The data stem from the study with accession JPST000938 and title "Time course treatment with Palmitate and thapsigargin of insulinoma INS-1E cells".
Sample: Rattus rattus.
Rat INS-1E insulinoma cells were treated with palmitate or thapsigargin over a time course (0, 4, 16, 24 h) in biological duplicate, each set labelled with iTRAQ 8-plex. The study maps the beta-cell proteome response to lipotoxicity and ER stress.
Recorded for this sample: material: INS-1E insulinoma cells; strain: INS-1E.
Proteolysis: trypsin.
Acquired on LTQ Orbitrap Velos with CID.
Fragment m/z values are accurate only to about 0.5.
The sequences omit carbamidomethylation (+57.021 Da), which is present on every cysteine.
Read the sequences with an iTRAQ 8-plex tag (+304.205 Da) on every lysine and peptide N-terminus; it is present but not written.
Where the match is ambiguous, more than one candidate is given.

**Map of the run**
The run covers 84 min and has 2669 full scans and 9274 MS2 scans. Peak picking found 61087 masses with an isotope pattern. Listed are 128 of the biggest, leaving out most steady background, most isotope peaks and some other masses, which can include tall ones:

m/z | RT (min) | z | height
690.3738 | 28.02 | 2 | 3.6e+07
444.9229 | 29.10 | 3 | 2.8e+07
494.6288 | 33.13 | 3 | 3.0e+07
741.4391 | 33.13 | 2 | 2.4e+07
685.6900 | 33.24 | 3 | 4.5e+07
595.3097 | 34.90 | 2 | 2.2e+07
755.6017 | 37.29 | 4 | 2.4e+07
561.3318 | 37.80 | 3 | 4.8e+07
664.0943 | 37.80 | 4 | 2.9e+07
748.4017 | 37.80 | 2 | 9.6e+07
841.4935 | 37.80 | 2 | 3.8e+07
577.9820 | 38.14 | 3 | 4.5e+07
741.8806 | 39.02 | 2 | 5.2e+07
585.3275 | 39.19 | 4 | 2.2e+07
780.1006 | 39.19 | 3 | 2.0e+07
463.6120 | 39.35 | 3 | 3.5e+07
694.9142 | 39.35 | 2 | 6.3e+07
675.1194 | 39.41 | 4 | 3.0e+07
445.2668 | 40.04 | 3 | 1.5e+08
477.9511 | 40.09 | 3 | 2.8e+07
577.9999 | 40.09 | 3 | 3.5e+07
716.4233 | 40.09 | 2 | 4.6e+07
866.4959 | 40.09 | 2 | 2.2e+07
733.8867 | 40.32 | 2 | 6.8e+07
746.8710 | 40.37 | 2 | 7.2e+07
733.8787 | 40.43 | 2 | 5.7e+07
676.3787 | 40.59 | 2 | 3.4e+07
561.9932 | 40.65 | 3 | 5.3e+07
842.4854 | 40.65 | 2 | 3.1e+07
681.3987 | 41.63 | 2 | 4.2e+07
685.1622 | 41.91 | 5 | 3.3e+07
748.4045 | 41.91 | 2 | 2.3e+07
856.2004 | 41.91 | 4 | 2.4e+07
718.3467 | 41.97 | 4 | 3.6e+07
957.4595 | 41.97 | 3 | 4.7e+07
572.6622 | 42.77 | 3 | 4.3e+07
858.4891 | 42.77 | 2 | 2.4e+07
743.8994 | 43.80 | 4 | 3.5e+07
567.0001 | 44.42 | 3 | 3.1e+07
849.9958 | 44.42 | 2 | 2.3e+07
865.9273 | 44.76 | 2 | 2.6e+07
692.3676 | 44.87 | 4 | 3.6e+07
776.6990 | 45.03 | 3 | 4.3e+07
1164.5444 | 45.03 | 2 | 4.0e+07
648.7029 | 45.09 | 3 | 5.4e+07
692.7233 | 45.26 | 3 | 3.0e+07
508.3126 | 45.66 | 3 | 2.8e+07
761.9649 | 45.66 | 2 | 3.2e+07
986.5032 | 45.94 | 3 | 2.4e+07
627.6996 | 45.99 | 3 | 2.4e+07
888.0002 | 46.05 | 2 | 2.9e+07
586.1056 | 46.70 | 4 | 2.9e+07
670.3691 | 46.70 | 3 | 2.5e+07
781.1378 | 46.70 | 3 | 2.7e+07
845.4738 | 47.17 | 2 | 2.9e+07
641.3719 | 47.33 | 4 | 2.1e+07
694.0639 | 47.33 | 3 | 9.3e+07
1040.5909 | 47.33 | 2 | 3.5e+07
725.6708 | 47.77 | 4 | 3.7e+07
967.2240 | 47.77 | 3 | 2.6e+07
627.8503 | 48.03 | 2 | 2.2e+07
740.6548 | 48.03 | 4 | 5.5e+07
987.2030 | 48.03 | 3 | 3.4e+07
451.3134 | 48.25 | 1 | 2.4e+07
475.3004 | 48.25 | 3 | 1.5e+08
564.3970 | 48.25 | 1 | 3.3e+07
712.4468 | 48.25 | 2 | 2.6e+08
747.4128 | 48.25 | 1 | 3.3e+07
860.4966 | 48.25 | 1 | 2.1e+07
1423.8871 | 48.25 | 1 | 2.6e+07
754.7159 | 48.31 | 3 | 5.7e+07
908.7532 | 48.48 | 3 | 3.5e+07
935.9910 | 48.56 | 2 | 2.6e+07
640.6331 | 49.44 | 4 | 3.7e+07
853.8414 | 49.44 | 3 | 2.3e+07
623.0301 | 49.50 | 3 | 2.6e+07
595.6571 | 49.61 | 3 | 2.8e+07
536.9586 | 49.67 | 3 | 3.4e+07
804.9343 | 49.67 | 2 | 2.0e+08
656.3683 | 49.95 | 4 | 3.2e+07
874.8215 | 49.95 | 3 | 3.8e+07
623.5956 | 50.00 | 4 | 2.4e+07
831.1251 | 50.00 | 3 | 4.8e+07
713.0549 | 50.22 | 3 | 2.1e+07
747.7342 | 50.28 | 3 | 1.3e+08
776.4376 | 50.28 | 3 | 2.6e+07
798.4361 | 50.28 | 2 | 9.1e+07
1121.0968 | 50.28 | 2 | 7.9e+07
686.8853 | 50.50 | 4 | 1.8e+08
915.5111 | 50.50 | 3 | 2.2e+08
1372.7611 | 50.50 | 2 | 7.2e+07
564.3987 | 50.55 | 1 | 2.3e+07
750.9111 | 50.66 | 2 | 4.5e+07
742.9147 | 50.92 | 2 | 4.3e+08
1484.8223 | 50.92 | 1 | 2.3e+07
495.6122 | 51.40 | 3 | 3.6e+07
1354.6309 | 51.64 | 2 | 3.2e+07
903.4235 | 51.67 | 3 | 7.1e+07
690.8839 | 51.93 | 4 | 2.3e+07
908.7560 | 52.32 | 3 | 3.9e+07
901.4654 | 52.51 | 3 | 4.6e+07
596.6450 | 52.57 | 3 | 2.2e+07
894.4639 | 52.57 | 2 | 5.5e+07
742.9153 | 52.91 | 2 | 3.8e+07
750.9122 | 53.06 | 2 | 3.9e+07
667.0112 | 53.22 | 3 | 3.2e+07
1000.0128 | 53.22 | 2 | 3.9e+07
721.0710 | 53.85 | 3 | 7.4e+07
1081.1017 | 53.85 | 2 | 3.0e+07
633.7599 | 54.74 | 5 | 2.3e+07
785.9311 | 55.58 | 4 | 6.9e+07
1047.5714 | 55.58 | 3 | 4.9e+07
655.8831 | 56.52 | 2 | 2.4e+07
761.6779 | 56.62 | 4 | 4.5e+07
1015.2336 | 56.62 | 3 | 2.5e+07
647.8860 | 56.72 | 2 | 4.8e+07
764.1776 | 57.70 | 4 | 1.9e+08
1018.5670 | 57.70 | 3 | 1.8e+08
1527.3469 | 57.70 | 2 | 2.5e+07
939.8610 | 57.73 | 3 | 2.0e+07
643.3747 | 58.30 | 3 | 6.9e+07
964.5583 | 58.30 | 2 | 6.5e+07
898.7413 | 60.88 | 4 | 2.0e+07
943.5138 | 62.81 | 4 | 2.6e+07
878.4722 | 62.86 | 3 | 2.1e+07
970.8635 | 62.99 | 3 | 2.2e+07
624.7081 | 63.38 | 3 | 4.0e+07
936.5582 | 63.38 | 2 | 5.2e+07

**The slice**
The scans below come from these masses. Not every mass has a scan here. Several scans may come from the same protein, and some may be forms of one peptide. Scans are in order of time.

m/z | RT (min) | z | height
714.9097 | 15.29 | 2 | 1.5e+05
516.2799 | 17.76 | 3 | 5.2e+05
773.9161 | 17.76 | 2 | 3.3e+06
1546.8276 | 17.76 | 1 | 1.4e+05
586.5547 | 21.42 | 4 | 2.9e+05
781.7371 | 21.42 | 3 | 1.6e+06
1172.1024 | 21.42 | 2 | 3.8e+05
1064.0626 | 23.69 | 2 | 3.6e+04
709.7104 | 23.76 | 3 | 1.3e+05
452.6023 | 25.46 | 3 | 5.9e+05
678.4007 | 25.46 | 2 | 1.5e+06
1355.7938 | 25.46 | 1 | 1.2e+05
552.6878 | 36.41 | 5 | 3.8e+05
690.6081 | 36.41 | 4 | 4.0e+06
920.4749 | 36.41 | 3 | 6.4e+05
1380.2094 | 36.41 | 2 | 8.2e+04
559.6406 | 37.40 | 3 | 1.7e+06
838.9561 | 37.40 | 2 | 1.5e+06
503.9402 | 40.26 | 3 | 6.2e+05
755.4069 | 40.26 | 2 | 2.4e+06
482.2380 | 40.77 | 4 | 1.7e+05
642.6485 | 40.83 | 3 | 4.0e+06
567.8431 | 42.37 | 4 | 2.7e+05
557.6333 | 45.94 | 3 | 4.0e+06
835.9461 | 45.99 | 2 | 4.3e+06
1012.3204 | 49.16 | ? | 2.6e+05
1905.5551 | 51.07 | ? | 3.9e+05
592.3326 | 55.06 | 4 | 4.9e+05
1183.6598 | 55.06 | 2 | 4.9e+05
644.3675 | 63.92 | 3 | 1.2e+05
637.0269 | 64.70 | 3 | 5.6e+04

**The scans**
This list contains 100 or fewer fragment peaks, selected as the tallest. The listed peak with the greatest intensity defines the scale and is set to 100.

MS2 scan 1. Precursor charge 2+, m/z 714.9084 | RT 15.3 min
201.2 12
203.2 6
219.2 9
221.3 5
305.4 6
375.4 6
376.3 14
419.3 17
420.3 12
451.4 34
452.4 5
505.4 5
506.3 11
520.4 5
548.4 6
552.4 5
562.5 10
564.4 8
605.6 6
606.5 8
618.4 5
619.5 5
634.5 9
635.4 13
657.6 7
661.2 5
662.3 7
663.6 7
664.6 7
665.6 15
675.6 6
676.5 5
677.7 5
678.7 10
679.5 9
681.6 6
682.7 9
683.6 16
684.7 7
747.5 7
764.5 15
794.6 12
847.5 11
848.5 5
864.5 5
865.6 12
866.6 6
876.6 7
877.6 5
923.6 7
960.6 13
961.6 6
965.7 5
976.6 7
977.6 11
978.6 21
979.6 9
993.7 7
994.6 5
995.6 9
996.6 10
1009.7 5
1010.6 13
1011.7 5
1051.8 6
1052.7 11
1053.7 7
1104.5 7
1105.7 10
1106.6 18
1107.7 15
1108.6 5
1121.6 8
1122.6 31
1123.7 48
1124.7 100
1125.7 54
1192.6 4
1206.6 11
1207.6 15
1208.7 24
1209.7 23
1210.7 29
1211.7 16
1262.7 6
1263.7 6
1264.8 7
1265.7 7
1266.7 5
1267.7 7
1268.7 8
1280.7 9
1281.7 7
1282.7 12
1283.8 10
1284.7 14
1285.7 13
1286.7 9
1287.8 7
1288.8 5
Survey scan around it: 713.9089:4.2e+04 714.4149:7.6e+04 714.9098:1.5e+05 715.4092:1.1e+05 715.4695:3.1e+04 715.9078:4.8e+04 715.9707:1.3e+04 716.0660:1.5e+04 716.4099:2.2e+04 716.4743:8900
Assignment: NSEETLK
Confidence: very strong
Alternatives: none found
Protein: Calcium/calmodulin-dependent protein kinase type IV (Camk4, P13234, Rattus norvegicus)
Annotated peaks: 451.4 = y1 | 564.4 = y2 | 665.6 = y3 | 794.6 = y4 | 923.6 = y5 | 1010.6 = y6 | 419.3 = b1 | 506.3 = b2 | 635.4 = b3 | 764.5 = b4 | 865.6 = b5 | 978.6 = b6 | 618.4 = b3-NH3 | 747.5 = b4-NH3 | 847.5 = b5-H2O | 960.6 = b6-H2O | 452.4 = y1 isotope | 866.6 = b5 isotope | 979.6 = b6 isotope | 1011.7 = y6 isotope

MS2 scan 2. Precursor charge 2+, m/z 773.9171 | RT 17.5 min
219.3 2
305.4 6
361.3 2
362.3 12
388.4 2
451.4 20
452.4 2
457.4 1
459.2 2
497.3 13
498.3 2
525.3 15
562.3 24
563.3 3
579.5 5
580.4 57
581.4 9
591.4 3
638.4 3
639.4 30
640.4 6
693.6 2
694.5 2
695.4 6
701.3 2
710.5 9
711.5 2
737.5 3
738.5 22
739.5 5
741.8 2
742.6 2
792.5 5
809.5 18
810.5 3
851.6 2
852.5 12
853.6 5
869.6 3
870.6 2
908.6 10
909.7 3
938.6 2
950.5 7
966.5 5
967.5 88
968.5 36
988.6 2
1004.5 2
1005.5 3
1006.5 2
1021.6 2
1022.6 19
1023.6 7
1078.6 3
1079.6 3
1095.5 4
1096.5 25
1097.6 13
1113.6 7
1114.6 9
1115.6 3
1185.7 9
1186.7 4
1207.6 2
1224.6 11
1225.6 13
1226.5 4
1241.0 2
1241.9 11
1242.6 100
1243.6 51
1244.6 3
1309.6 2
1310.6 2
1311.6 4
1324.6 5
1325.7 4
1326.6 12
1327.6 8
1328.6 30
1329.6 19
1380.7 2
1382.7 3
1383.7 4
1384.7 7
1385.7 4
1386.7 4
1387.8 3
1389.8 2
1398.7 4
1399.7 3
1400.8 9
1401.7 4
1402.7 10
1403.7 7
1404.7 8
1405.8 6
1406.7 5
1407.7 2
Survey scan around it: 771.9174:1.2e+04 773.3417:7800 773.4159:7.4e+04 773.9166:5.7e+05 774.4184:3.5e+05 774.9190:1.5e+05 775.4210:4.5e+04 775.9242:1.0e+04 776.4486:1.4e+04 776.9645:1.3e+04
Assignment: GYNVNDEK
Confidence: very strong
Alternatives: none found
Protein: Brain acid soluble protein 1 (Basp1, Q05175, Rattus norvegicus)
Annotated peaks: 451.4 = y1 | 580.4 = y2 | 695.4 = y3 | 809.5 = y4 | 908.6 = y5 | 1022.6 = y6 | 1185.7 = y7 | 362.3 = b1 | 525.3 = b2 | 639.4 = b3 | 738.5 = b4 | 852.5 = b5 | 967.5 = b6 | 1096.5 = b7 | 562.3 = y2-H2O | 792.5 = y4-NH3 | 1005.5 = y6-NH3 | 950.5 = b6-NH3 | 1078.6 = b7-H2O | 497.3 = a2 | 710.5 = a4 | 452.4 = y1 isotope | 581.4 = y2 isotope | 640.4 = b3 isotope | 739.5 = b4 isotope | 810.5 = y4 isotope | 853.6 = b5 isotope | 909.7 = y5 isotope | 968.5 = b6 isotope | 1006.5 = y6-NH3 isotope | 1023.6 = y6 isotope | 1097.6 = b7 isotope | 1186.7 = y7 isotope

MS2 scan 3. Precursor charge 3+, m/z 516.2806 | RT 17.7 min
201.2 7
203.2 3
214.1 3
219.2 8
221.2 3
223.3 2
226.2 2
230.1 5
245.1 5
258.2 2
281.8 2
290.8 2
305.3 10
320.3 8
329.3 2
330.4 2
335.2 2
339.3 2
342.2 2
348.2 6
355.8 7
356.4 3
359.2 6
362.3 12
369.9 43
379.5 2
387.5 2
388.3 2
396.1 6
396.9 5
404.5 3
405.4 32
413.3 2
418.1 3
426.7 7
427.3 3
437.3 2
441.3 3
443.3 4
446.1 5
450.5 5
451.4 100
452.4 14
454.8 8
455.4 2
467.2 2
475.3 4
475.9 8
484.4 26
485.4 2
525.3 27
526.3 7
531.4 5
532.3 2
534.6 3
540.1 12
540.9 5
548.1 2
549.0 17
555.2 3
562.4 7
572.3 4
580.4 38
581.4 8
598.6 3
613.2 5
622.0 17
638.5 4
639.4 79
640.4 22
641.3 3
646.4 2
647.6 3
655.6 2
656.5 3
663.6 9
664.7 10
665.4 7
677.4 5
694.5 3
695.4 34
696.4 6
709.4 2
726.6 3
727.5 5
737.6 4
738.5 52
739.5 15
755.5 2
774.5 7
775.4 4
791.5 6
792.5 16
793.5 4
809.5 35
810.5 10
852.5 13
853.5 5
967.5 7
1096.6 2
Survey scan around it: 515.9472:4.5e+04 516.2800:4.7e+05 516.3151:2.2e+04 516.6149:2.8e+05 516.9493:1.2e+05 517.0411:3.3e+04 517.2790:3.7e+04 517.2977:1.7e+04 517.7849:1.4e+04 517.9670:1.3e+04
Same neutral mass as scan 2, in a different charge state and at about the same time. Recurring here: scan 2's b4, b5, b6, b7, y1, y2, y3 and y4.
Assignment: GYNVNDEK
Confidence: very strong
Alternatives: none found
Protein: Brain acid soluble protein 1 (Basp1, Q05175, Rattus norvegicus)
Annotated peaks: 451.4 = y1 | 580.4 = y2 | 695.4 = y3 | 809.5 = y4 | 405.4 = y4²⁺ | 454.8 = y5²⁺ | 362.3 = b1 | 525.3 = b2 | 639.4 = b3 | 738.5 = b4 | 369.9 = b4²⁺ | 852.5 = b5 | 967.5 = b6 | 484.4 = b6²⁺ | 1096.6 = b7 | 549.0 = b7²⁺ | 562.4 = y2-H2O | 677.4 = y3-H2O | 792.5 = y4-NH3 | 452.4 = y1 isotope | 526.3 = b2 isotope | 581.4 = y2 isotope | 640.4 = b3 isotope | 696.4 = y3 isotope | 739.5 = b4 isotope | 793.5 = y4-NH3 isotope | 810.5 = y4 isotope | 853.5 = b5 isotope

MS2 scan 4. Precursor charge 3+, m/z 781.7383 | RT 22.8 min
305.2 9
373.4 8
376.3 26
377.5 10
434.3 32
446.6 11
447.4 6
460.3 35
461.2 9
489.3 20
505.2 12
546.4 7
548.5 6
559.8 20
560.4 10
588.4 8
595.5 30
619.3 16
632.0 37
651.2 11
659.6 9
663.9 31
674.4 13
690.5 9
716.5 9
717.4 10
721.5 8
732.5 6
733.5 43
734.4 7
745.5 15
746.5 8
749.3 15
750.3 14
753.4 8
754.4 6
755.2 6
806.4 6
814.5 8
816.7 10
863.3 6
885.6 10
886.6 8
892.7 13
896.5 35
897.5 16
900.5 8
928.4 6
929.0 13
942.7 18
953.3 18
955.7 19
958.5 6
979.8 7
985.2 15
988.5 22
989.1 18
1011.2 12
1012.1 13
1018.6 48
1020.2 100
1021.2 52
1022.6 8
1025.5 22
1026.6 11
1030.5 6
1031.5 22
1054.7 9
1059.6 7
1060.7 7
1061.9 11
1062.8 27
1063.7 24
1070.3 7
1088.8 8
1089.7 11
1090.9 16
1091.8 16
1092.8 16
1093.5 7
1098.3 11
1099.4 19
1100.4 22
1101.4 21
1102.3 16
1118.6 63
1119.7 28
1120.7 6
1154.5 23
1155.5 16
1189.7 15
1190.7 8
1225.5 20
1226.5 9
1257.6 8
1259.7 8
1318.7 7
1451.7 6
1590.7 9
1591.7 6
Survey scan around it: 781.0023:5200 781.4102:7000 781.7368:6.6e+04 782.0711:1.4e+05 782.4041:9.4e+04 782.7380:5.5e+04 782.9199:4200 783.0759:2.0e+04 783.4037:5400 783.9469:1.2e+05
Assignment: EANNYEEAPEKPTSR
Confidence: very strong
Alternatives: none found
Protein: Secretogranin-3 (Scg3, P47868, Rattus norvegicus)
Annotated peaks: 460.3 = y4 | 892.7 = y5 | 1118.6 = y7 | 559.8 = y7²⁺ | 1189.7 = y8 | 595.5 = y8²⁺ | 1318.7 = y9 | 863.3 = y12²⁺ | 955.7 = y14²⁺ | 434.3 = b1 | 505.2 = b2 | 619.3 = b3 | 733.5 = b4 | 896.5 = b5 | 1025.5 = b6 | 1154.5 = b7 | 1225.5 = b8 | 1451.7 = b10 | 942.7 = b11²⁺ | 717.4 = b10-H2O²⁺ | 461.2 = y4 isotope | 734.4 = b4 isotope | 897.5 = b5 isotope | 1026.6 = b6 isotope | 1119.7 = y7 isotope | 1155.5 = b7 isotope | 1190.7 = y8 isotope | 1226.5 = b8 isotope

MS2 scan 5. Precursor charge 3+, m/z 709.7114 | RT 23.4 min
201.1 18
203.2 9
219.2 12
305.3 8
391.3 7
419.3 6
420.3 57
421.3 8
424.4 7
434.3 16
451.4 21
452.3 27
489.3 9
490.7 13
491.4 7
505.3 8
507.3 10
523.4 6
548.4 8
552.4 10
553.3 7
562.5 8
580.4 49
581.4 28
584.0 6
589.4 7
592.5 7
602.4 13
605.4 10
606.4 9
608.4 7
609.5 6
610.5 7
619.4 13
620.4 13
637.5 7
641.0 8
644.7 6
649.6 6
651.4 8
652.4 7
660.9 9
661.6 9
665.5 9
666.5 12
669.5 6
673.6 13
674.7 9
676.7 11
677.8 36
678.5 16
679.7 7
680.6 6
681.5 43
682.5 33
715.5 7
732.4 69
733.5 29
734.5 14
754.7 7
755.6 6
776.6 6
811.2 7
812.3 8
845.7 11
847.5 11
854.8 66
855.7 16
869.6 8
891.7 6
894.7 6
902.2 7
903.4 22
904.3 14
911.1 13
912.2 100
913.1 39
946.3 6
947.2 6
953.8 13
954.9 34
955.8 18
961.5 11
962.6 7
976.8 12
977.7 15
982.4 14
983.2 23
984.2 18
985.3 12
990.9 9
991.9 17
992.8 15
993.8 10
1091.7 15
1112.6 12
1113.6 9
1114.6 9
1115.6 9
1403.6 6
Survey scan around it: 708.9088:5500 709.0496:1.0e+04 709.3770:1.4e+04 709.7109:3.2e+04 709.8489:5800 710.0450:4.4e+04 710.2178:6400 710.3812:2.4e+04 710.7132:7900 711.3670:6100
Assignment: DSINKNDLNNSER
Confidence: very strong
Alternatives: none found
Protein: ESF1 homolog (Esf1, Q76MT4, Rattus norvegicus)
Annotated peaks: 391.3 = y3 | 505.3 = y4 | 619.4 = y5 | 732.4 = y6 | 847.5 = y7 | 424.4 = y7²⁺ | 961.5 = y8 | 811.2 = y11²⁺ | 854.8 = y12²⁺ | 420.3 = b1 | 507.3 = b2 | 584.0 = b5²⁺ | 641.0 = b6²⁺ | 812.3 = b9²⁺ | 912.2 = b11²⁺ | 489.3 = b2-H2O | 592.5 = a3 | 421.3 = b1 isotope | 733.5 = y6 isotope | 962.6 = y8 isotope

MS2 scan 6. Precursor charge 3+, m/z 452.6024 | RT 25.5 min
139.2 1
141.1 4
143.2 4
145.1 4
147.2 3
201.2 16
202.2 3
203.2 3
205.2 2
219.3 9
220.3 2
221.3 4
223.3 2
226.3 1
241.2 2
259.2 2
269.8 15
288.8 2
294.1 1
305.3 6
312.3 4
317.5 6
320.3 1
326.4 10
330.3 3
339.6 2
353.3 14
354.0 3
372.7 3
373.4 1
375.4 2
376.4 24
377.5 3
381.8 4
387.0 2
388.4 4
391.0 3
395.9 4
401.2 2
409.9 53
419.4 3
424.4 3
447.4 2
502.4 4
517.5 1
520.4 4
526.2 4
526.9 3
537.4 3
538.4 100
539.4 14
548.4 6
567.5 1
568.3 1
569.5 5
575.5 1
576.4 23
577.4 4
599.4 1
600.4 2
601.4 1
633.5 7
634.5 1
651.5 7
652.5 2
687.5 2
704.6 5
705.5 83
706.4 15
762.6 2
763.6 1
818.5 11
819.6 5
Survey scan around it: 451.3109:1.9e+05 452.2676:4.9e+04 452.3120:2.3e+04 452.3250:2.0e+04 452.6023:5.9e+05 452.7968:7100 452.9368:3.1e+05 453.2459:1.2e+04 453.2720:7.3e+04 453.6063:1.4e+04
Assignment: AAEELSK
Confidence: very strong
Alternatives: none found
Protein: Programmed cell death 6-interacting protein (Pdcd6ip, Q9QZA2, Rattus norvegicus)
Annotated peaks: 538.4 = y2 | 269.8 = y2²⁺ | 651.5 = y3 | 326.4 = y3²⁺ | 391.0 = y4²⁺ | 376.4 = b1 | 576.4 = b3 | 705.5 = b4 | 353.3 = b4²⁺ | 818.5 = b5 | 409.9 = b5²⁺ | 520.4 = y2-H2O | 633.5 = y3-H2O | 419.4 = a2 | 548.4 = a3 | 377.5 = b1 isotope | 539.4 = y2 isotope | 577.4 = b3 isotope | 634.5 = y3-H2O isotope | 652.5 = y3 isotope | 706.4 = b4 isotope | 819.6 = b5 isotope

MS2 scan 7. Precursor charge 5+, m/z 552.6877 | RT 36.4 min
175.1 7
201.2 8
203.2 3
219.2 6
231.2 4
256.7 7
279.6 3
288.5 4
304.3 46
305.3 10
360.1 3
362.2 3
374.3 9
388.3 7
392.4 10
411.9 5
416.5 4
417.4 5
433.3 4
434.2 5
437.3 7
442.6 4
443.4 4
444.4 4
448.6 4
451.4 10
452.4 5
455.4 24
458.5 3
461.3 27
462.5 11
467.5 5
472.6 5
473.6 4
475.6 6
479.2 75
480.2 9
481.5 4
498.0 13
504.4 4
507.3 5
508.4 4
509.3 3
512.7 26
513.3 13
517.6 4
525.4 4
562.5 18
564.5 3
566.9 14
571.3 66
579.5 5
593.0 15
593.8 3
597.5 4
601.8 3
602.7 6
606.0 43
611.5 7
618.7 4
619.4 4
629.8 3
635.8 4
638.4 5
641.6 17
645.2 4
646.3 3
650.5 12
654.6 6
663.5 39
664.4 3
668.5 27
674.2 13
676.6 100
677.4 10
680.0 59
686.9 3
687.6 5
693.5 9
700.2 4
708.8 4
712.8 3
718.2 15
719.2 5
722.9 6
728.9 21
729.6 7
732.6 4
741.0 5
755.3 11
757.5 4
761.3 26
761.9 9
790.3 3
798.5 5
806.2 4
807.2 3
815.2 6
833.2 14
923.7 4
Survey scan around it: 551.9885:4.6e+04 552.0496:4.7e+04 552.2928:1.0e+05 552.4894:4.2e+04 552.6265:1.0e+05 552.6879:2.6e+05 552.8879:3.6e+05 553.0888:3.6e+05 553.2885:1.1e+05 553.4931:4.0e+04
Assignment: SSPFDNRLNVDDADSTKNR
Confidence: very strong
Alternatives: none found
Protein: Secretogranin-3 (Scg3, P47868, Rattus norvegicus)
Annotated peaks: 175.1 = y1 | 455.4 = y5²⁺ | 512.7 = y6²⁺ | 606.0 = y8²⁺ | 663.5 = y9²⁺ | 641.6 = y14³⁺ | 680.0 = y15³⁺ | 728.9 = y16³⁺ | 392.4 = b1 | 479.2 = b2 | 668.5 = b9²⁺ | 718.2 = b10²⁺ | 833.2 = b12²⁺ | 461.3 = b2-H2O | 451.4 = a2 | 462.5 = b2-H2O isotope | 480.2 = b2 isotope

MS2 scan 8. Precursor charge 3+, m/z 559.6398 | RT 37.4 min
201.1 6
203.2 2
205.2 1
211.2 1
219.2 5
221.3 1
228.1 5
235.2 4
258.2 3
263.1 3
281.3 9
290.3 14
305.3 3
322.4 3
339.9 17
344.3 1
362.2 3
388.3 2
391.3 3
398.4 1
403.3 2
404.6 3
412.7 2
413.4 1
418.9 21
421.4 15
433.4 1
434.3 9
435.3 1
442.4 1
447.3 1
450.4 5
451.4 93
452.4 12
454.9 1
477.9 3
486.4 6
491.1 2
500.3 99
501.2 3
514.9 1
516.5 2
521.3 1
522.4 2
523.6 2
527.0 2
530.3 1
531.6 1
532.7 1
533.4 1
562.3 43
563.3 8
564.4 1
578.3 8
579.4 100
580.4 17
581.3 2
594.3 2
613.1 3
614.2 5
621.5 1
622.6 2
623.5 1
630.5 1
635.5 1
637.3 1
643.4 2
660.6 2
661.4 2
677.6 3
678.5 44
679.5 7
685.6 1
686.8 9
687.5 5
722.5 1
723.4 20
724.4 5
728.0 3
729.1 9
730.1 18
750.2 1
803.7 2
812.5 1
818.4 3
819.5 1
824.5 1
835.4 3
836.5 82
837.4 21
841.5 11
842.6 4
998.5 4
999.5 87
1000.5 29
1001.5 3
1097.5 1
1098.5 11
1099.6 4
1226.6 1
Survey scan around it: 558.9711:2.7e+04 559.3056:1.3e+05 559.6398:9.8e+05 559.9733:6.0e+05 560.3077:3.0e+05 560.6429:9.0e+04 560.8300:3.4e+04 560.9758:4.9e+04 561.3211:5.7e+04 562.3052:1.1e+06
Assignment: ECELYVQK
Confidence: very strong
Alternatives: none found
Protein: cAMP-dependent protein kinase type I-alpha regulatory subunit (Prkar1a, P09456, Rattus norvegicus)
Annotated peaks: 451.4 = y1 | 579.4 = y2 | 290.3 = y2²⁺ | 678.5 = y3 | 339.9 = y3²⁺ | 841.5 = y4 | 421.4 = y4²⁺ | 477.9 = y5²⁺ | 434.3 = b1 | 594.3 = b2 | 723.4 = b3 | 836.5 = b4 | 418.9 = b4²⁺ | 999.5 = b5 | 500.3 = b5²⁺ | 1098.5 = b6 | 818.4 = b4-H2O | 435.3 = b1 isotope | 452.4 = y1 isotope | 580.4 = y2 isotope | 679.5 = y3 isotope | 724.4 = b3 isotope | 819.5 = b4-H2O isotope | 837.4 = b4 isotope | 842.6 = y4 isotope | 1000.5 = b5 isotope | 1099.6 = b6 isotope

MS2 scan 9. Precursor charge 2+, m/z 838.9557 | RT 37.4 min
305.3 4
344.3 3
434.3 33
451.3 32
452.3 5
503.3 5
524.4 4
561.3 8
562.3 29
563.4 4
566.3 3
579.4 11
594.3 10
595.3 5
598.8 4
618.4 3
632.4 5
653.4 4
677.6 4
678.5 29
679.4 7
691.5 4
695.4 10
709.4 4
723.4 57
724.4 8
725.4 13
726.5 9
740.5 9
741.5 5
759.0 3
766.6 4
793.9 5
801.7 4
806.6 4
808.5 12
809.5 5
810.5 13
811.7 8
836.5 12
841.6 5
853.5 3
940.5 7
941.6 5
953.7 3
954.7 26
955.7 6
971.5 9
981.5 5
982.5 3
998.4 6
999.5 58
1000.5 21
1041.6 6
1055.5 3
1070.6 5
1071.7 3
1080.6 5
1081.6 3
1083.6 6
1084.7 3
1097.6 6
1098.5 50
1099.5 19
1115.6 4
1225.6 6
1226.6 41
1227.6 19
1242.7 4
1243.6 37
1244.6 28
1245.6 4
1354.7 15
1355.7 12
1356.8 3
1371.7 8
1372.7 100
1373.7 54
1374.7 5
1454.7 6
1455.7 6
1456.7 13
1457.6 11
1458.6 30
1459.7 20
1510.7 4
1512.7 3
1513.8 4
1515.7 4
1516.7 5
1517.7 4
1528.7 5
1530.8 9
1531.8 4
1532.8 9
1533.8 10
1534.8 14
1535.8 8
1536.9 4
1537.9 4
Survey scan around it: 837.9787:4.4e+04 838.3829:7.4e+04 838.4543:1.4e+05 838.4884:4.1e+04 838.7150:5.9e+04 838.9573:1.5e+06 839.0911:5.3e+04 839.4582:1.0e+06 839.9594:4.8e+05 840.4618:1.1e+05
The same neutral mass as scan 8, in a different charge state and at about the same time. The peaks in common include that scan's b3, b4, b5, b6, y1, y2, y3 and y4.
Assignment: ECELYVQK
Confidence: very strong
Alternatives: none found
Protein: cAMP-dependent protein kinase type I-alpha regulatory subunit (Prkar1a, P09456, Rattus norvegicus)
Annotated peaks: 451.3 = y1 | 579.4 = y2 | 678.5 = y3 | 841.6 = y4 | 954.7 = y5 | 1083.6 = y6 | 1243.6 = y7 | 434.3 = b1 | 594.3 = b2 | 723.4 = b3 | 836.5 = b4 | 999.5 = b5 | 1098.5 = b6 | 1226.6 = b7 | 561.3 = y2-H2O | 562.3 = y2-NH3 | 1225.6 = y7-H2O | 981.5 = b5-H2O | 1080.6 = b6-H2O | 566.3 = a2 | 695.4 = a3 | 971.5 = a5 | 452.3 = y1 isotope | 563.4 = y2-NH3 isotope | 595.3 = b2 isotope | 679.4 = y3 isotope | 724.4 = b3 isotope | 955.7 = y5 isotope | 982.5 = b5-H2O isotope | 1000.5 = b5 isotope | 1081.6 = b6-H2O isotope | 1084.7 = y6 isotope | 1099.5 = b6 isotope | 1227.6 = b7 isotope | 1244.6 = y7 isotope

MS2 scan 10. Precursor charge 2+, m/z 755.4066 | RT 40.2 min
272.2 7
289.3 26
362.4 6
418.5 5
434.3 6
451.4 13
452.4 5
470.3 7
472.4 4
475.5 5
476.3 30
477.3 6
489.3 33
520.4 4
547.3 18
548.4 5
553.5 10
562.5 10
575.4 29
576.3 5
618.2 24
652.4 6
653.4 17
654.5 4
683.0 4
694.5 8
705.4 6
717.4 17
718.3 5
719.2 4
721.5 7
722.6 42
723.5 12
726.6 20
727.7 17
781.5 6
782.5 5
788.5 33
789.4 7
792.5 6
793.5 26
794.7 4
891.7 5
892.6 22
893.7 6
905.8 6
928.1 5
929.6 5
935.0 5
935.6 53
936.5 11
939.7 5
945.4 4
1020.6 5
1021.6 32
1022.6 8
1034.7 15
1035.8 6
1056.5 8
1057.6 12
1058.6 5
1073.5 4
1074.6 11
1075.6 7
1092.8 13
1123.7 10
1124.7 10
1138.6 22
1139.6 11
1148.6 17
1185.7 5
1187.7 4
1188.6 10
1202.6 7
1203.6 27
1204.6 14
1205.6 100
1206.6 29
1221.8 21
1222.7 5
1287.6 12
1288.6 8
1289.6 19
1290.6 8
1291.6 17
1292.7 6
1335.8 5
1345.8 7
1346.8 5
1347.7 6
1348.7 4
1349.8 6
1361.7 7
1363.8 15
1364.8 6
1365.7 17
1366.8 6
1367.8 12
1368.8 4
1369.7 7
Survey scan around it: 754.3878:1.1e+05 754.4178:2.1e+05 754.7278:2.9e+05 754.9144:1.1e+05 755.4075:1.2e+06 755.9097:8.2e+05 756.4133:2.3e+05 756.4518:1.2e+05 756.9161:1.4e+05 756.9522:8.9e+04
Assignment: GNVFAVEAENR
Confidence: strong
Alternatives: none found
Protein: 3'-5' RNA helicase YTHDC2 (Ythdc2, A0A8I5ZKH1, Rattus norvegicus)
Annotated peaks: 289.3 = y2 | 489.3 = y4 | 618.2 = y5 | 717.4 = y6 | 788.5 = y7 | 935.6 = y8 | 1034.7 = y9 | 1148.6 = y10 | 362.4 = b1 | 476.3 = b2 | 575.4 = b3 | 722.6 = b4 | 793.5 = b5 | 892.6 = b6 | 1021.6 = b7 | 1092.8 = b8 | 1221.8 = b9 | 1335.8 = b10 | 272.2 = y2-NH3 | 472.4 = y4-NH3 | 705.4 = b4-NH3 | 1074.6 = b8-H2O | 547.3 = a3 | 694.5 = a4 | 477.3 = b2 isotope | 576.3 = b3 isotope | 718.3 = y6 isotope | 723.5 = b4 isotope | 789.4 = y7 isotope | 794.7 = b5 isotope | 893.7 = b6 isotope | 936.5 = y8 isotope | 1022.6 = b7 isotope | 1035.8 = y9 isotope | 1222.7 = b9 isotope

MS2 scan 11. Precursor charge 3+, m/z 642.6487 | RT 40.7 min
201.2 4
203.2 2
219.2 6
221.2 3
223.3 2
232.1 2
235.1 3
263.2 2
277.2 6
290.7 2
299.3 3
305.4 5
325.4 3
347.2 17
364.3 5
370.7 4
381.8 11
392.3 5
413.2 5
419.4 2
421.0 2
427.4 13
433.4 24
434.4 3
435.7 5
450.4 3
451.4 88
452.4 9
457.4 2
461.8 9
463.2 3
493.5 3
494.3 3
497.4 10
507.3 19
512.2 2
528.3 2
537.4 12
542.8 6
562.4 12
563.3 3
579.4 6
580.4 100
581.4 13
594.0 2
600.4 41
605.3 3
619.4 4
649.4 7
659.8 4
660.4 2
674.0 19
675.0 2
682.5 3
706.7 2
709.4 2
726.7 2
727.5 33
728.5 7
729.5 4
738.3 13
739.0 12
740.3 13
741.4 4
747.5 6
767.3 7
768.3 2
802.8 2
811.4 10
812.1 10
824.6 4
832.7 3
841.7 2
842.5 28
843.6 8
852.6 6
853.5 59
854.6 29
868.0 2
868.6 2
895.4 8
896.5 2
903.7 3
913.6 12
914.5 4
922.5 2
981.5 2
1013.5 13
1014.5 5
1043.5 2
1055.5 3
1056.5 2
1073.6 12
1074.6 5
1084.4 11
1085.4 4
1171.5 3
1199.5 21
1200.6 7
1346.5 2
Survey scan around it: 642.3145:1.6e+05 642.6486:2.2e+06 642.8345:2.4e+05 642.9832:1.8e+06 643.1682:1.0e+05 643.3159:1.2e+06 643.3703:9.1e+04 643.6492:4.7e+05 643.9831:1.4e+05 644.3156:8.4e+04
Assignment: QM(+15.99)CICADFEK
Confidence: very strong
Alternatives: none found
Protein: Aspartate--tRNA ligase, cytoplasmic (Dars1, P15178, Rattus norvegicus)
Annotated peaks: 451.4 = y1 | 727.5 = y3 | 364.3 = y3²⁺ | 842.5 = y4 | 913.6 = y5 | 1073.6 = y6 | 537.4 = y6²⁺ | 747.5 = y9²⁺ | 433.4 = b1 | 740.3 = b3 | 853.5 = b4 | 427.4 = b4²⁺ | 1013.5 = b5 | 507.3 = b5²⁺ | 542.8 = b6²⁺ | 1199.5 = b7 | 600.4 = b7²⁺ | 824.6 = y4-H2O | 562.4 = b2-H2O or y2-H2O | 580.4 = y2 or b2 | 674.0 = b8²⁺ or y8²⁺ | 738.3 = b9²⁺ or y9-H2O²⁺ | 452.4 = y1 isotope | 728.5 = y3 isotope | 741.4 = b3 isotope | 843.6 = y4 isotope | 854.6 = b4 isotope | 914.5 = y5 isotope | 1014.5 = b5 isotope | 1074.6 = y6 isotope | 1200.6 = b7 isotope

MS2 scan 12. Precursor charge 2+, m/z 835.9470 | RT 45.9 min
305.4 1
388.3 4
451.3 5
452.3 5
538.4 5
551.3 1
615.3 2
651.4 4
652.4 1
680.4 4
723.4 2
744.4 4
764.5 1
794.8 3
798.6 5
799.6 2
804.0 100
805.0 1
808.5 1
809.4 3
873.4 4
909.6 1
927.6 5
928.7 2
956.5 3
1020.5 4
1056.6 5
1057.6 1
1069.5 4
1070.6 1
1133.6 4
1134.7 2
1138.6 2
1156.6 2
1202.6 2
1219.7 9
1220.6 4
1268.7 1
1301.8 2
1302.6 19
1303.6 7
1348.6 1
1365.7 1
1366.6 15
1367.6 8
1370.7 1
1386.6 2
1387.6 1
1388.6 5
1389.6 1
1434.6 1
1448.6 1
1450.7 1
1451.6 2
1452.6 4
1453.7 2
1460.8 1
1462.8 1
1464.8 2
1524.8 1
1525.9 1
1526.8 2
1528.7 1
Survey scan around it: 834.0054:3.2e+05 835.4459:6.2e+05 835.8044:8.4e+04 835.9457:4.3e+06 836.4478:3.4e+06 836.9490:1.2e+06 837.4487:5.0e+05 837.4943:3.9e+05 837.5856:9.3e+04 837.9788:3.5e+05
Assignment: M(+15.99)YEEFLSK
Confidence: very strong
Alternatives: none found
Protein: cAMP-dependent protein kinase type I-alpha regulatory subunit (Prkar1a, P09456, Rattus norvegicus) (or a close relative)
Annotated peaks: 451.3 = y1 | 538.4 = y2 | 651.4 = y3 | 798.6 = y4 | 927.6 = y5 | 1056.6 = y6 | 1219.7 = y7 | 452.3 = b1 | 744.4 = b3 | 873.4 = b4 | 1020.5 = b5 | 1133.6 = b6 | 1220.6 = b7 | 652.4 = y3 isotope | 799.6 = y4 isotope | 928.7 = y5 isotope | 1057.6 = y6 isotope | 1134.7 = b6 isotope

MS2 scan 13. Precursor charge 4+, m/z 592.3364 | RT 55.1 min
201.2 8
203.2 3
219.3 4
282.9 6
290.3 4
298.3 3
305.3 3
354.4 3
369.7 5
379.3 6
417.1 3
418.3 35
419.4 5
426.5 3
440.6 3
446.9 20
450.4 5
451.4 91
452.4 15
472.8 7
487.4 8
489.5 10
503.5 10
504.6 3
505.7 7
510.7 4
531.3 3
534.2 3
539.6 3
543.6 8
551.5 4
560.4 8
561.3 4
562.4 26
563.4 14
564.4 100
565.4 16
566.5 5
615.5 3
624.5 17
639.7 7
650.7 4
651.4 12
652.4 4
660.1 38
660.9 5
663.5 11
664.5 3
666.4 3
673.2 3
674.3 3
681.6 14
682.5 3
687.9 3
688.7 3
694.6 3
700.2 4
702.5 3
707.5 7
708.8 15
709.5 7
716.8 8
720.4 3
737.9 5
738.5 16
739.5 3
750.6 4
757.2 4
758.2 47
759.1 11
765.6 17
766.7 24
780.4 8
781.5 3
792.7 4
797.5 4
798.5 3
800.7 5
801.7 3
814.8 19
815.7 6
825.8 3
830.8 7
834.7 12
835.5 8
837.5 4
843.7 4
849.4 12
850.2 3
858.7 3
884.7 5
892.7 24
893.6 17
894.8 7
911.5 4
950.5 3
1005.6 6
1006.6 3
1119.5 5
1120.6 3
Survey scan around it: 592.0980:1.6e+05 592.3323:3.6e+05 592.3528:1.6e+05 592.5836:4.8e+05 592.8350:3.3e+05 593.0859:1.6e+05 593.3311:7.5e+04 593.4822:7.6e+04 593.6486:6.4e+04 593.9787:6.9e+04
Assignment: LCEQGINPEALSSVIK
Confidence: very strong
Alternatives: none found
Protein: Mitotic spindle organizing protein 1 (Mzt1, A0A8I5ZZ71, Rattus norvegicus)
Annotated peaks: 451.4 = y1 | 564.4 = y2 | 663.5 = y3 | 750.6 = y4 | 837.5 = y5 | 624.5 = y9²⁺ | 681.6 = y10²⁺ | 766.7 = y12²⁺ | 418.3 = b1 | 707.5 = b3 | 446.9 = b5²⁺ | 1005.6 = b6 | 503.5 = b6²⁺ | 1119.5 = b7 | 708.8 = b10²⁺ | 765.6 = b11²⁺ | 452.4 = y1 isotope | 565.4 = y2 isotope | 1006.6 = b6 isotope | 1120.6 = b7 isotope

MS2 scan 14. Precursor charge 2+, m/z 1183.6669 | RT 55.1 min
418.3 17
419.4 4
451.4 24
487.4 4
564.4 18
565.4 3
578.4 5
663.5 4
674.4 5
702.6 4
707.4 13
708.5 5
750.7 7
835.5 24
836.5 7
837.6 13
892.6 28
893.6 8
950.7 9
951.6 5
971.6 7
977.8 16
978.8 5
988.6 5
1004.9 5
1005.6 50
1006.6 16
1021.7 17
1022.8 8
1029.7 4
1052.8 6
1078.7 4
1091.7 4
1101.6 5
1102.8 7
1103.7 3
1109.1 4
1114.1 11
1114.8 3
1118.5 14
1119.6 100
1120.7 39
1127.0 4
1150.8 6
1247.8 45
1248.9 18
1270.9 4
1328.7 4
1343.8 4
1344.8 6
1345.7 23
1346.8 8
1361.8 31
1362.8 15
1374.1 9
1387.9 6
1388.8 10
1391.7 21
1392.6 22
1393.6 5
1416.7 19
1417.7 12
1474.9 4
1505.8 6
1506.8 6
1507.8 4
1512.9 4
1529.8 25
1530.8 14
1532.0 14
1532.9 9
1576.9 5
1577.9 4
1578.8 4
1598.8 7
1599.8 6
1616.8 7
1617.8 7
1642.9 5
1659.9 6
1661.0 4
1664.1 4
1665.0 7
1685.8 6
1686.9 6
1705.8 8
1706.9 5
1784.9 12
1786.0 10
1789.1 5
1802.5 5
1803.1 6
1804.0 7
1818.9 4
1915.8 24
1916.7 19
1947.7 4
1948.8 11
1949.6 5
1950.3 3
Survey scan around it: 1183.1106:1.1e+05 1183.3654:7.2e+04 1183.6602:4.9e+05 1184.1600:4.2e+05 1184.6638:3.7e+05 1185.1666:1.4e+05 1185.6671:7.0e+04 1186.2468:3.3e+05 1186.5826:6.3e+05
The same neutral mass as scan 13, in a different charge state and at about the same time. Recurring here: that scan's b1, b3, b6, b7, y1, y2, y3 and y5.
Assignment: LCEQGINPEALSSVIK
Confidence: very strong
Alternatives: none found
Protein: Mitotic spindle organizing protein 1 (Mzt1, A0A8I5ZZ71, Rattus norvegicus)
Annotated peaks: 451.4 = y1 | 564.4 = y2 | 663.5 = y3 | 837.6 = y5 | 950.7 = y6 | 1021.7 = y7 | 1150.8 = y8 | 1247.8 = y9 | 1361.8 = y10 | 1474.9 = y11 | 1532.0 = y12 | 1789.1 = y14 | 418.3 = b1 | 578.4 = b2 | 707.4 = b3 | 835.5 = b4 | 892.6 = b5 | 1005.6 = b6 | 1119.6 = b7 | 1345.7 = b9 | 1416.7 = b10 | 1529.8 = b11 | 1616.8 = b12 | 1343.8 = y10-H2O | 1344.8 = y10-NH3 | 1642.9 = y13-NH3 | 988.6 = b6-NH3 | 1101.6 = b7-H2O | 1328.7 = b9-NH3 | 1512.9 = b11-NH3 | 1598.8 = b12-H2O | 1685.8 = b13-H2O | 1784.9 = b14-H2O | 1091.7 = a7 | 1388.8 = a10 | 419.4 = b1 isotope | 565.4 = y2 isotope | 708.5 = b3 isotope | 836.5 = b4 isotope | 893.6 = b5 isotope | 951.6 = y6 isotope | 1006.6 = b6 isotope | 1022.8 = y7 isotope | 1120.7 = b7 isotope | 1248.9 = y9 isotope | 1346.8 = b9 isotope | 1362.8 = y10 isotope | 1417.7 = b10 isotope | 1530.8 = b11 isotope | 1532.9 = y12 isotope | 1617.8 = b12 isotope | 1786.0 = b14-H2O isotope

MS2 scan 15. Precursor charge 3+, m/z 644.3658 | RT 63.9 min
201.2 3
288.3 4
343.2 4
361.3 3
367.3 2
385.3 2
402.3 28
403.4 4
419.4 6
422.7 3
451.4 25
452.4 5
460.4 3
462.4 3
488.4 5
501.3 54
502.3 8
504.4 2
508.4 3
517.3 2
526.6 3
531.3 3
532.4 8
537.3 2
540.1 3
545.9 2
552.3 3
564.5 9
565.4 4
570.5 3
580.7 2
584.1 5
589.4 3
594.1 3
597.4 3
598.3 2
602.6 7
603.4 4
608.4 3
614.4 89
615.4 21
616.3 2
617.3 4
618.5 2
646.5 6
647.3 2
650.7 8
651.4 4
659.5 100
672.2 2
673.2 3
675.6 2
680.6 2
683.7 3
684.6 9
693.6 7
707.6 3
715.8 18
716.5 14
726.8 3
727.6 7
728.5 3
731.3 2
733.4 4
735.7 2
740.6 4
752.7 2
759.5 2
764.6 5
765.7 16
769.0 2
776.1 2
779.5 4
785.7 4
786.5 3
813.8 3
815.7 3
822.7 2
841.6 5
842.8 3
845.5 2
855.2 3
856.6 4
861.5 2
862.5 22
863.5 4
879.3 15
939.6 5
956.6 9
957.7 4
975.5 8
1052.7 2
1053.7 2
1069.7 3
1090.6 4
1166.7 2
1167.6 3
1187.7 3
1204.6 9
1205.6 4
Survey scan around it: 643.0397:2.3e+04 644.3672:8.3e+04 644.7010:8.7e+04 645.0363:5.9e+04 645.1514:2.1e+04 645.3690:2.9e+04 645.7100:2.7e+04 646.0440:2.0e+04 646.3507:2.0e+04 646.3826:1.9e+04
Assignment: NLNSEIDNILVNLR
Confidence: very strong
Alternatives: none found
Protein: Trifunctional enzyme subunit alpha, mitochondrial (Hadha, Q64428, Rattus norvegicus)
Annotated peaks: 288.3 = y2 | 402.3 = y3 | 501.3 = y4 | 614.4 = y5 | 727.6 = y6 | 841.6 = y7 | 956.6 = y8 | 1069.7 = y9 | 532.4 = b2 | 646.5 = b3 | 733.4 = b4 | 862.5 = b5 | 975.5 = b6 | 1090.6 = b7 | 1204.6 = b8 | 659.5 = b9²⁺ | 715.8 = b10²⁺ | 765.7 = b11²⁺ | 879.3 = b13²⁺ | 385.3 = y3-NH3 | 597.4 = y5-NH3 | 504.4 = a2 | 403.4 = y3 isotope | 502.3 = y4 isotope | 615.4 = y5 isotope | 647.3 = b3 isotope | 728.5 = y6 isotope | 863.5 = b5 isotope | 957.7 = y8 isotope | 1205.6 = b8 isotope

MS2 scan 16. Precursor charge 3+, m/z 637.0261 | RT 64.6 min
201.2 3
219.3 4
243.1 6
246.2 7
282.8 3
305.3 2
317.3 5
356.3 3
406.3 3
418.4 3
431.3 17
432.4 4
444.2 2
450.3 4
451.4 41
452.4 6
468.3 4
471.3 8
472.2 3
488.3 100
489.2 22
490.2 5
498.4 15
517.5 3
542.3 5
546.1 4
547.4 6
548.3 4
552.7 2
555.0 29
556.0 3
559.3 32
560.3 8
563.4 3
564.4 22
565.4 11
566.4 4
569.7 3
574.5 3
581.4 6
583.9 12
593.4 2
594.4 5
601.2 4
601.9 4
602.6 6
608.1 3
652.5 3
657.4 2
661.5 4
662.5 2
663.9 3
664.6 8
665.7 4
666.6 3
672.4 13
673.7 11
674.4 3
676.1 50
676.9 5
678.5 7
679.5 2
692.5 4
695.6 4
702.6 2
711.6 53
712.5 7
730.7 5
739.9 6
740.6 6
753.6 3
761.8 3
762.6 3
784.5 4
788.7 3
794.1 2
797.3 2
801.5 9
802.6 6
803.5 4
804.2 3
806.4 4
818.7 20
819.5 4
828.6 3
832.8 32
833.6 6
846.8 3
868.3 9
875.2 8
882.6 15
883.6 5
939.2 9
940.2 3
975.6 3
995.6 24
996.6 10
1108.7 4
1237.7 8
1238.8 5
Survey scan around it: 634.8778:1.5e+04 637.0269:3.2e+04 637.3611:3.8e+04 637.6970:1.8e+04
Assignment: YLTAEILELAGNAAR
Confidence: very strong
Alternatives: none found
Protein: Histone H2A type 1-C (P0C169, Rattus norvegicus) (or a close relative)
Annotated peaks: 246.2 = y2 | 431.3 = y4 | 488.3 = y5 | 559.3 = y6 | 672.4 = y7 | 801.5 = y8 | 468.3 = b1 | 581.4 = b2 | 753.6 = b4 | 882.6 = b5 | 995.6 = b6 | 498.4 = b6²⁺ | 1108.7 = b7 | 555.0 = b7²⁺ | 1237.7 = b8 | 676.1 = b9²⁺ | 711.6 = b10²⁺ | 832.8 = b13²⁺ | 868.3 = b14²⁺ | 471.3 = y5-NH3 | 542.3 = y6-NH3 | 432.4 = y4 isotope | 472.2 = y5-NH3 isotope | 489.2 = y5 isotope | 560.3 = y6 isotope | 802.6 = y8 isotope | 883.6 = b5 isotope | 996.6 = b6 isotope | 1238.8 = b8 isotope

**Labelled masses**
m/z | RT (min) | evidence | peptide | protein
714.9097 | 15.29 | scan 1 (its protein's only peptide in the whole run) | NSEETLK | Camk4 (rests on one peptide)
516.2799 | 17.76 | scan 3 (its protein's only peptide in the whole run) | GYNVNDEK | Basp1 (rests on one peptide)
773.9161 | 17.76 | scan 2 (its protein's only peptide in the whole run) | GYNVNDEK | Basp1 (rests on one peptide)
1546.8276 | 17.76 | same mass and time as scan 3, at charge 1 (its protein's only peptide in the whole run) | GYNVNDEK | Basp1 (rests on one peptide)
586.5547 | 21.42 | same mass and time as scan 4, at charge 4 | EANNYEEAPEKPTSR | Scg3
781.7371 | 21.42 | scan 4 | EANNYEEAPEKPTSR | Scg3
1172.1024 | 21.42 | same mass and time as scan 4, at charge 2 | EANNYEEAPEKPTSR | Scg3
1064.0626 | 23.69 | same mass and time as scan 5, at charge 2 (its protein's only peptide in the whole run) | DSINKNDLNNSER | Esf1 (rests on one peptide)
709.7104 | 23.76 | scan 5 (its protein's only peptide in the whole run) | DSINKNDLNNSER | Esf1 (rests on one peptide)
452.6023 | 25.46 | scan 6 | AAEELSK | Pdcd6ip
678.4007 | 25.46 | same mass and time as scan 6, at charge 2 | AAEELSK | Pdcd6ip
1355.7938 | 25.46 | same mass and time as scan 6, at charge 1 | AAEELSK | Pdcd6ip
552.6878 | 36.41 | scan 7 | SSPFDNRLNVDDADSTKNR | Scg3
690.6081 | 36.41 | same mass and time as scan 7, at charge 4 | SSPFDNRLNVDDADSTKNR | Scg3
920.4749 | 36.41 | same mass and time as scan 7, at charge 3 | SSPFDNRLNVDDADSTKNR | Scg3
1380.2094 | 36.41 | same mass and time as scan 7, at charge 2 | SSPFDNRLNVDDADSTKNR | Scg3
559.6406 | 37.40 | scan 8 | ECELYVQK | Prkar1a
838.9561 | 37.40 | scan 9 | ECELYVQK | Prkar1a
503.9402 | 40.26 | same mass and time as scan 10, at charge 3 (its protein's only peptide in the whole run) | GNVFAVEAENR | Ythdc2 (rests on one peptide)
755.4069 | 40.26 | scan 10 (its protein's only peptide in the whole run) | GNVFAVEAENR | Ythdc2 (rests on one peptide)
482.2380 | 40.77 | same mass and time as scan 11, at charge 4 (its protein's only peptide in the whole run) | QM(+15.99)CICADFEK | Dars1 (rests on one peptide)
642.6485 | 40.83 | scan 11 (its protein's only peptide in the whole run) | QM(+15.99)CICADFEK | Dars1 (rests on one peptide)
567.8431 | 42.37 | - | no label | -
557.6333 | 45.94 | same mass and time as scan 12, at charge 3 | M(+15.99)YEEFLSK | Prkar1a (or a close relative)
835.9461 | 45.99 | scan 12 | M(+15.99)YEEFLSK | Prkar1a (or a close relative)
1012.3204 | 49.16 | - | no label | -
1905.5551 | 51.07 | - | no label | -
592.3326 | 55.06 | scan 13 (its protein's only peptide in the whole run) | LCEQGINPEALSSVIK | Mzt1 (rests on one peptide)
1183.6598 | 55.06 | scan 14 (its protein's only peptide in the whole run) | LCEQGINPEALSSVIK | Mzt1 (rests on one peptide)
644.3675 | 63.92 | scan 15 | NLNSEIDNILVNLR | Hadha
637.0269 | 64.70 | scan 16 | YLTAEILELAGNAAR | Histone H2A type 1-C (P0C169) (or a close relative)

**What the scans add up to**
- Scans 4 and 7: 2 peptides of Secretogranin-3 (Scg3, P47868, Rattus norvegicus). These scans cover residues 99-117 and 207-221 of its 471 residues.
- Scans 8, 9 and 12: 2 peptides of cAMP-dependent protein kinase type I-alpha regulatory subunit (Prkar1a, P09456, Rattus norvegicus). These scans cover residues 17-24 and 245-252 of its 381 residues. 1 of the peptides could also come from a close relative.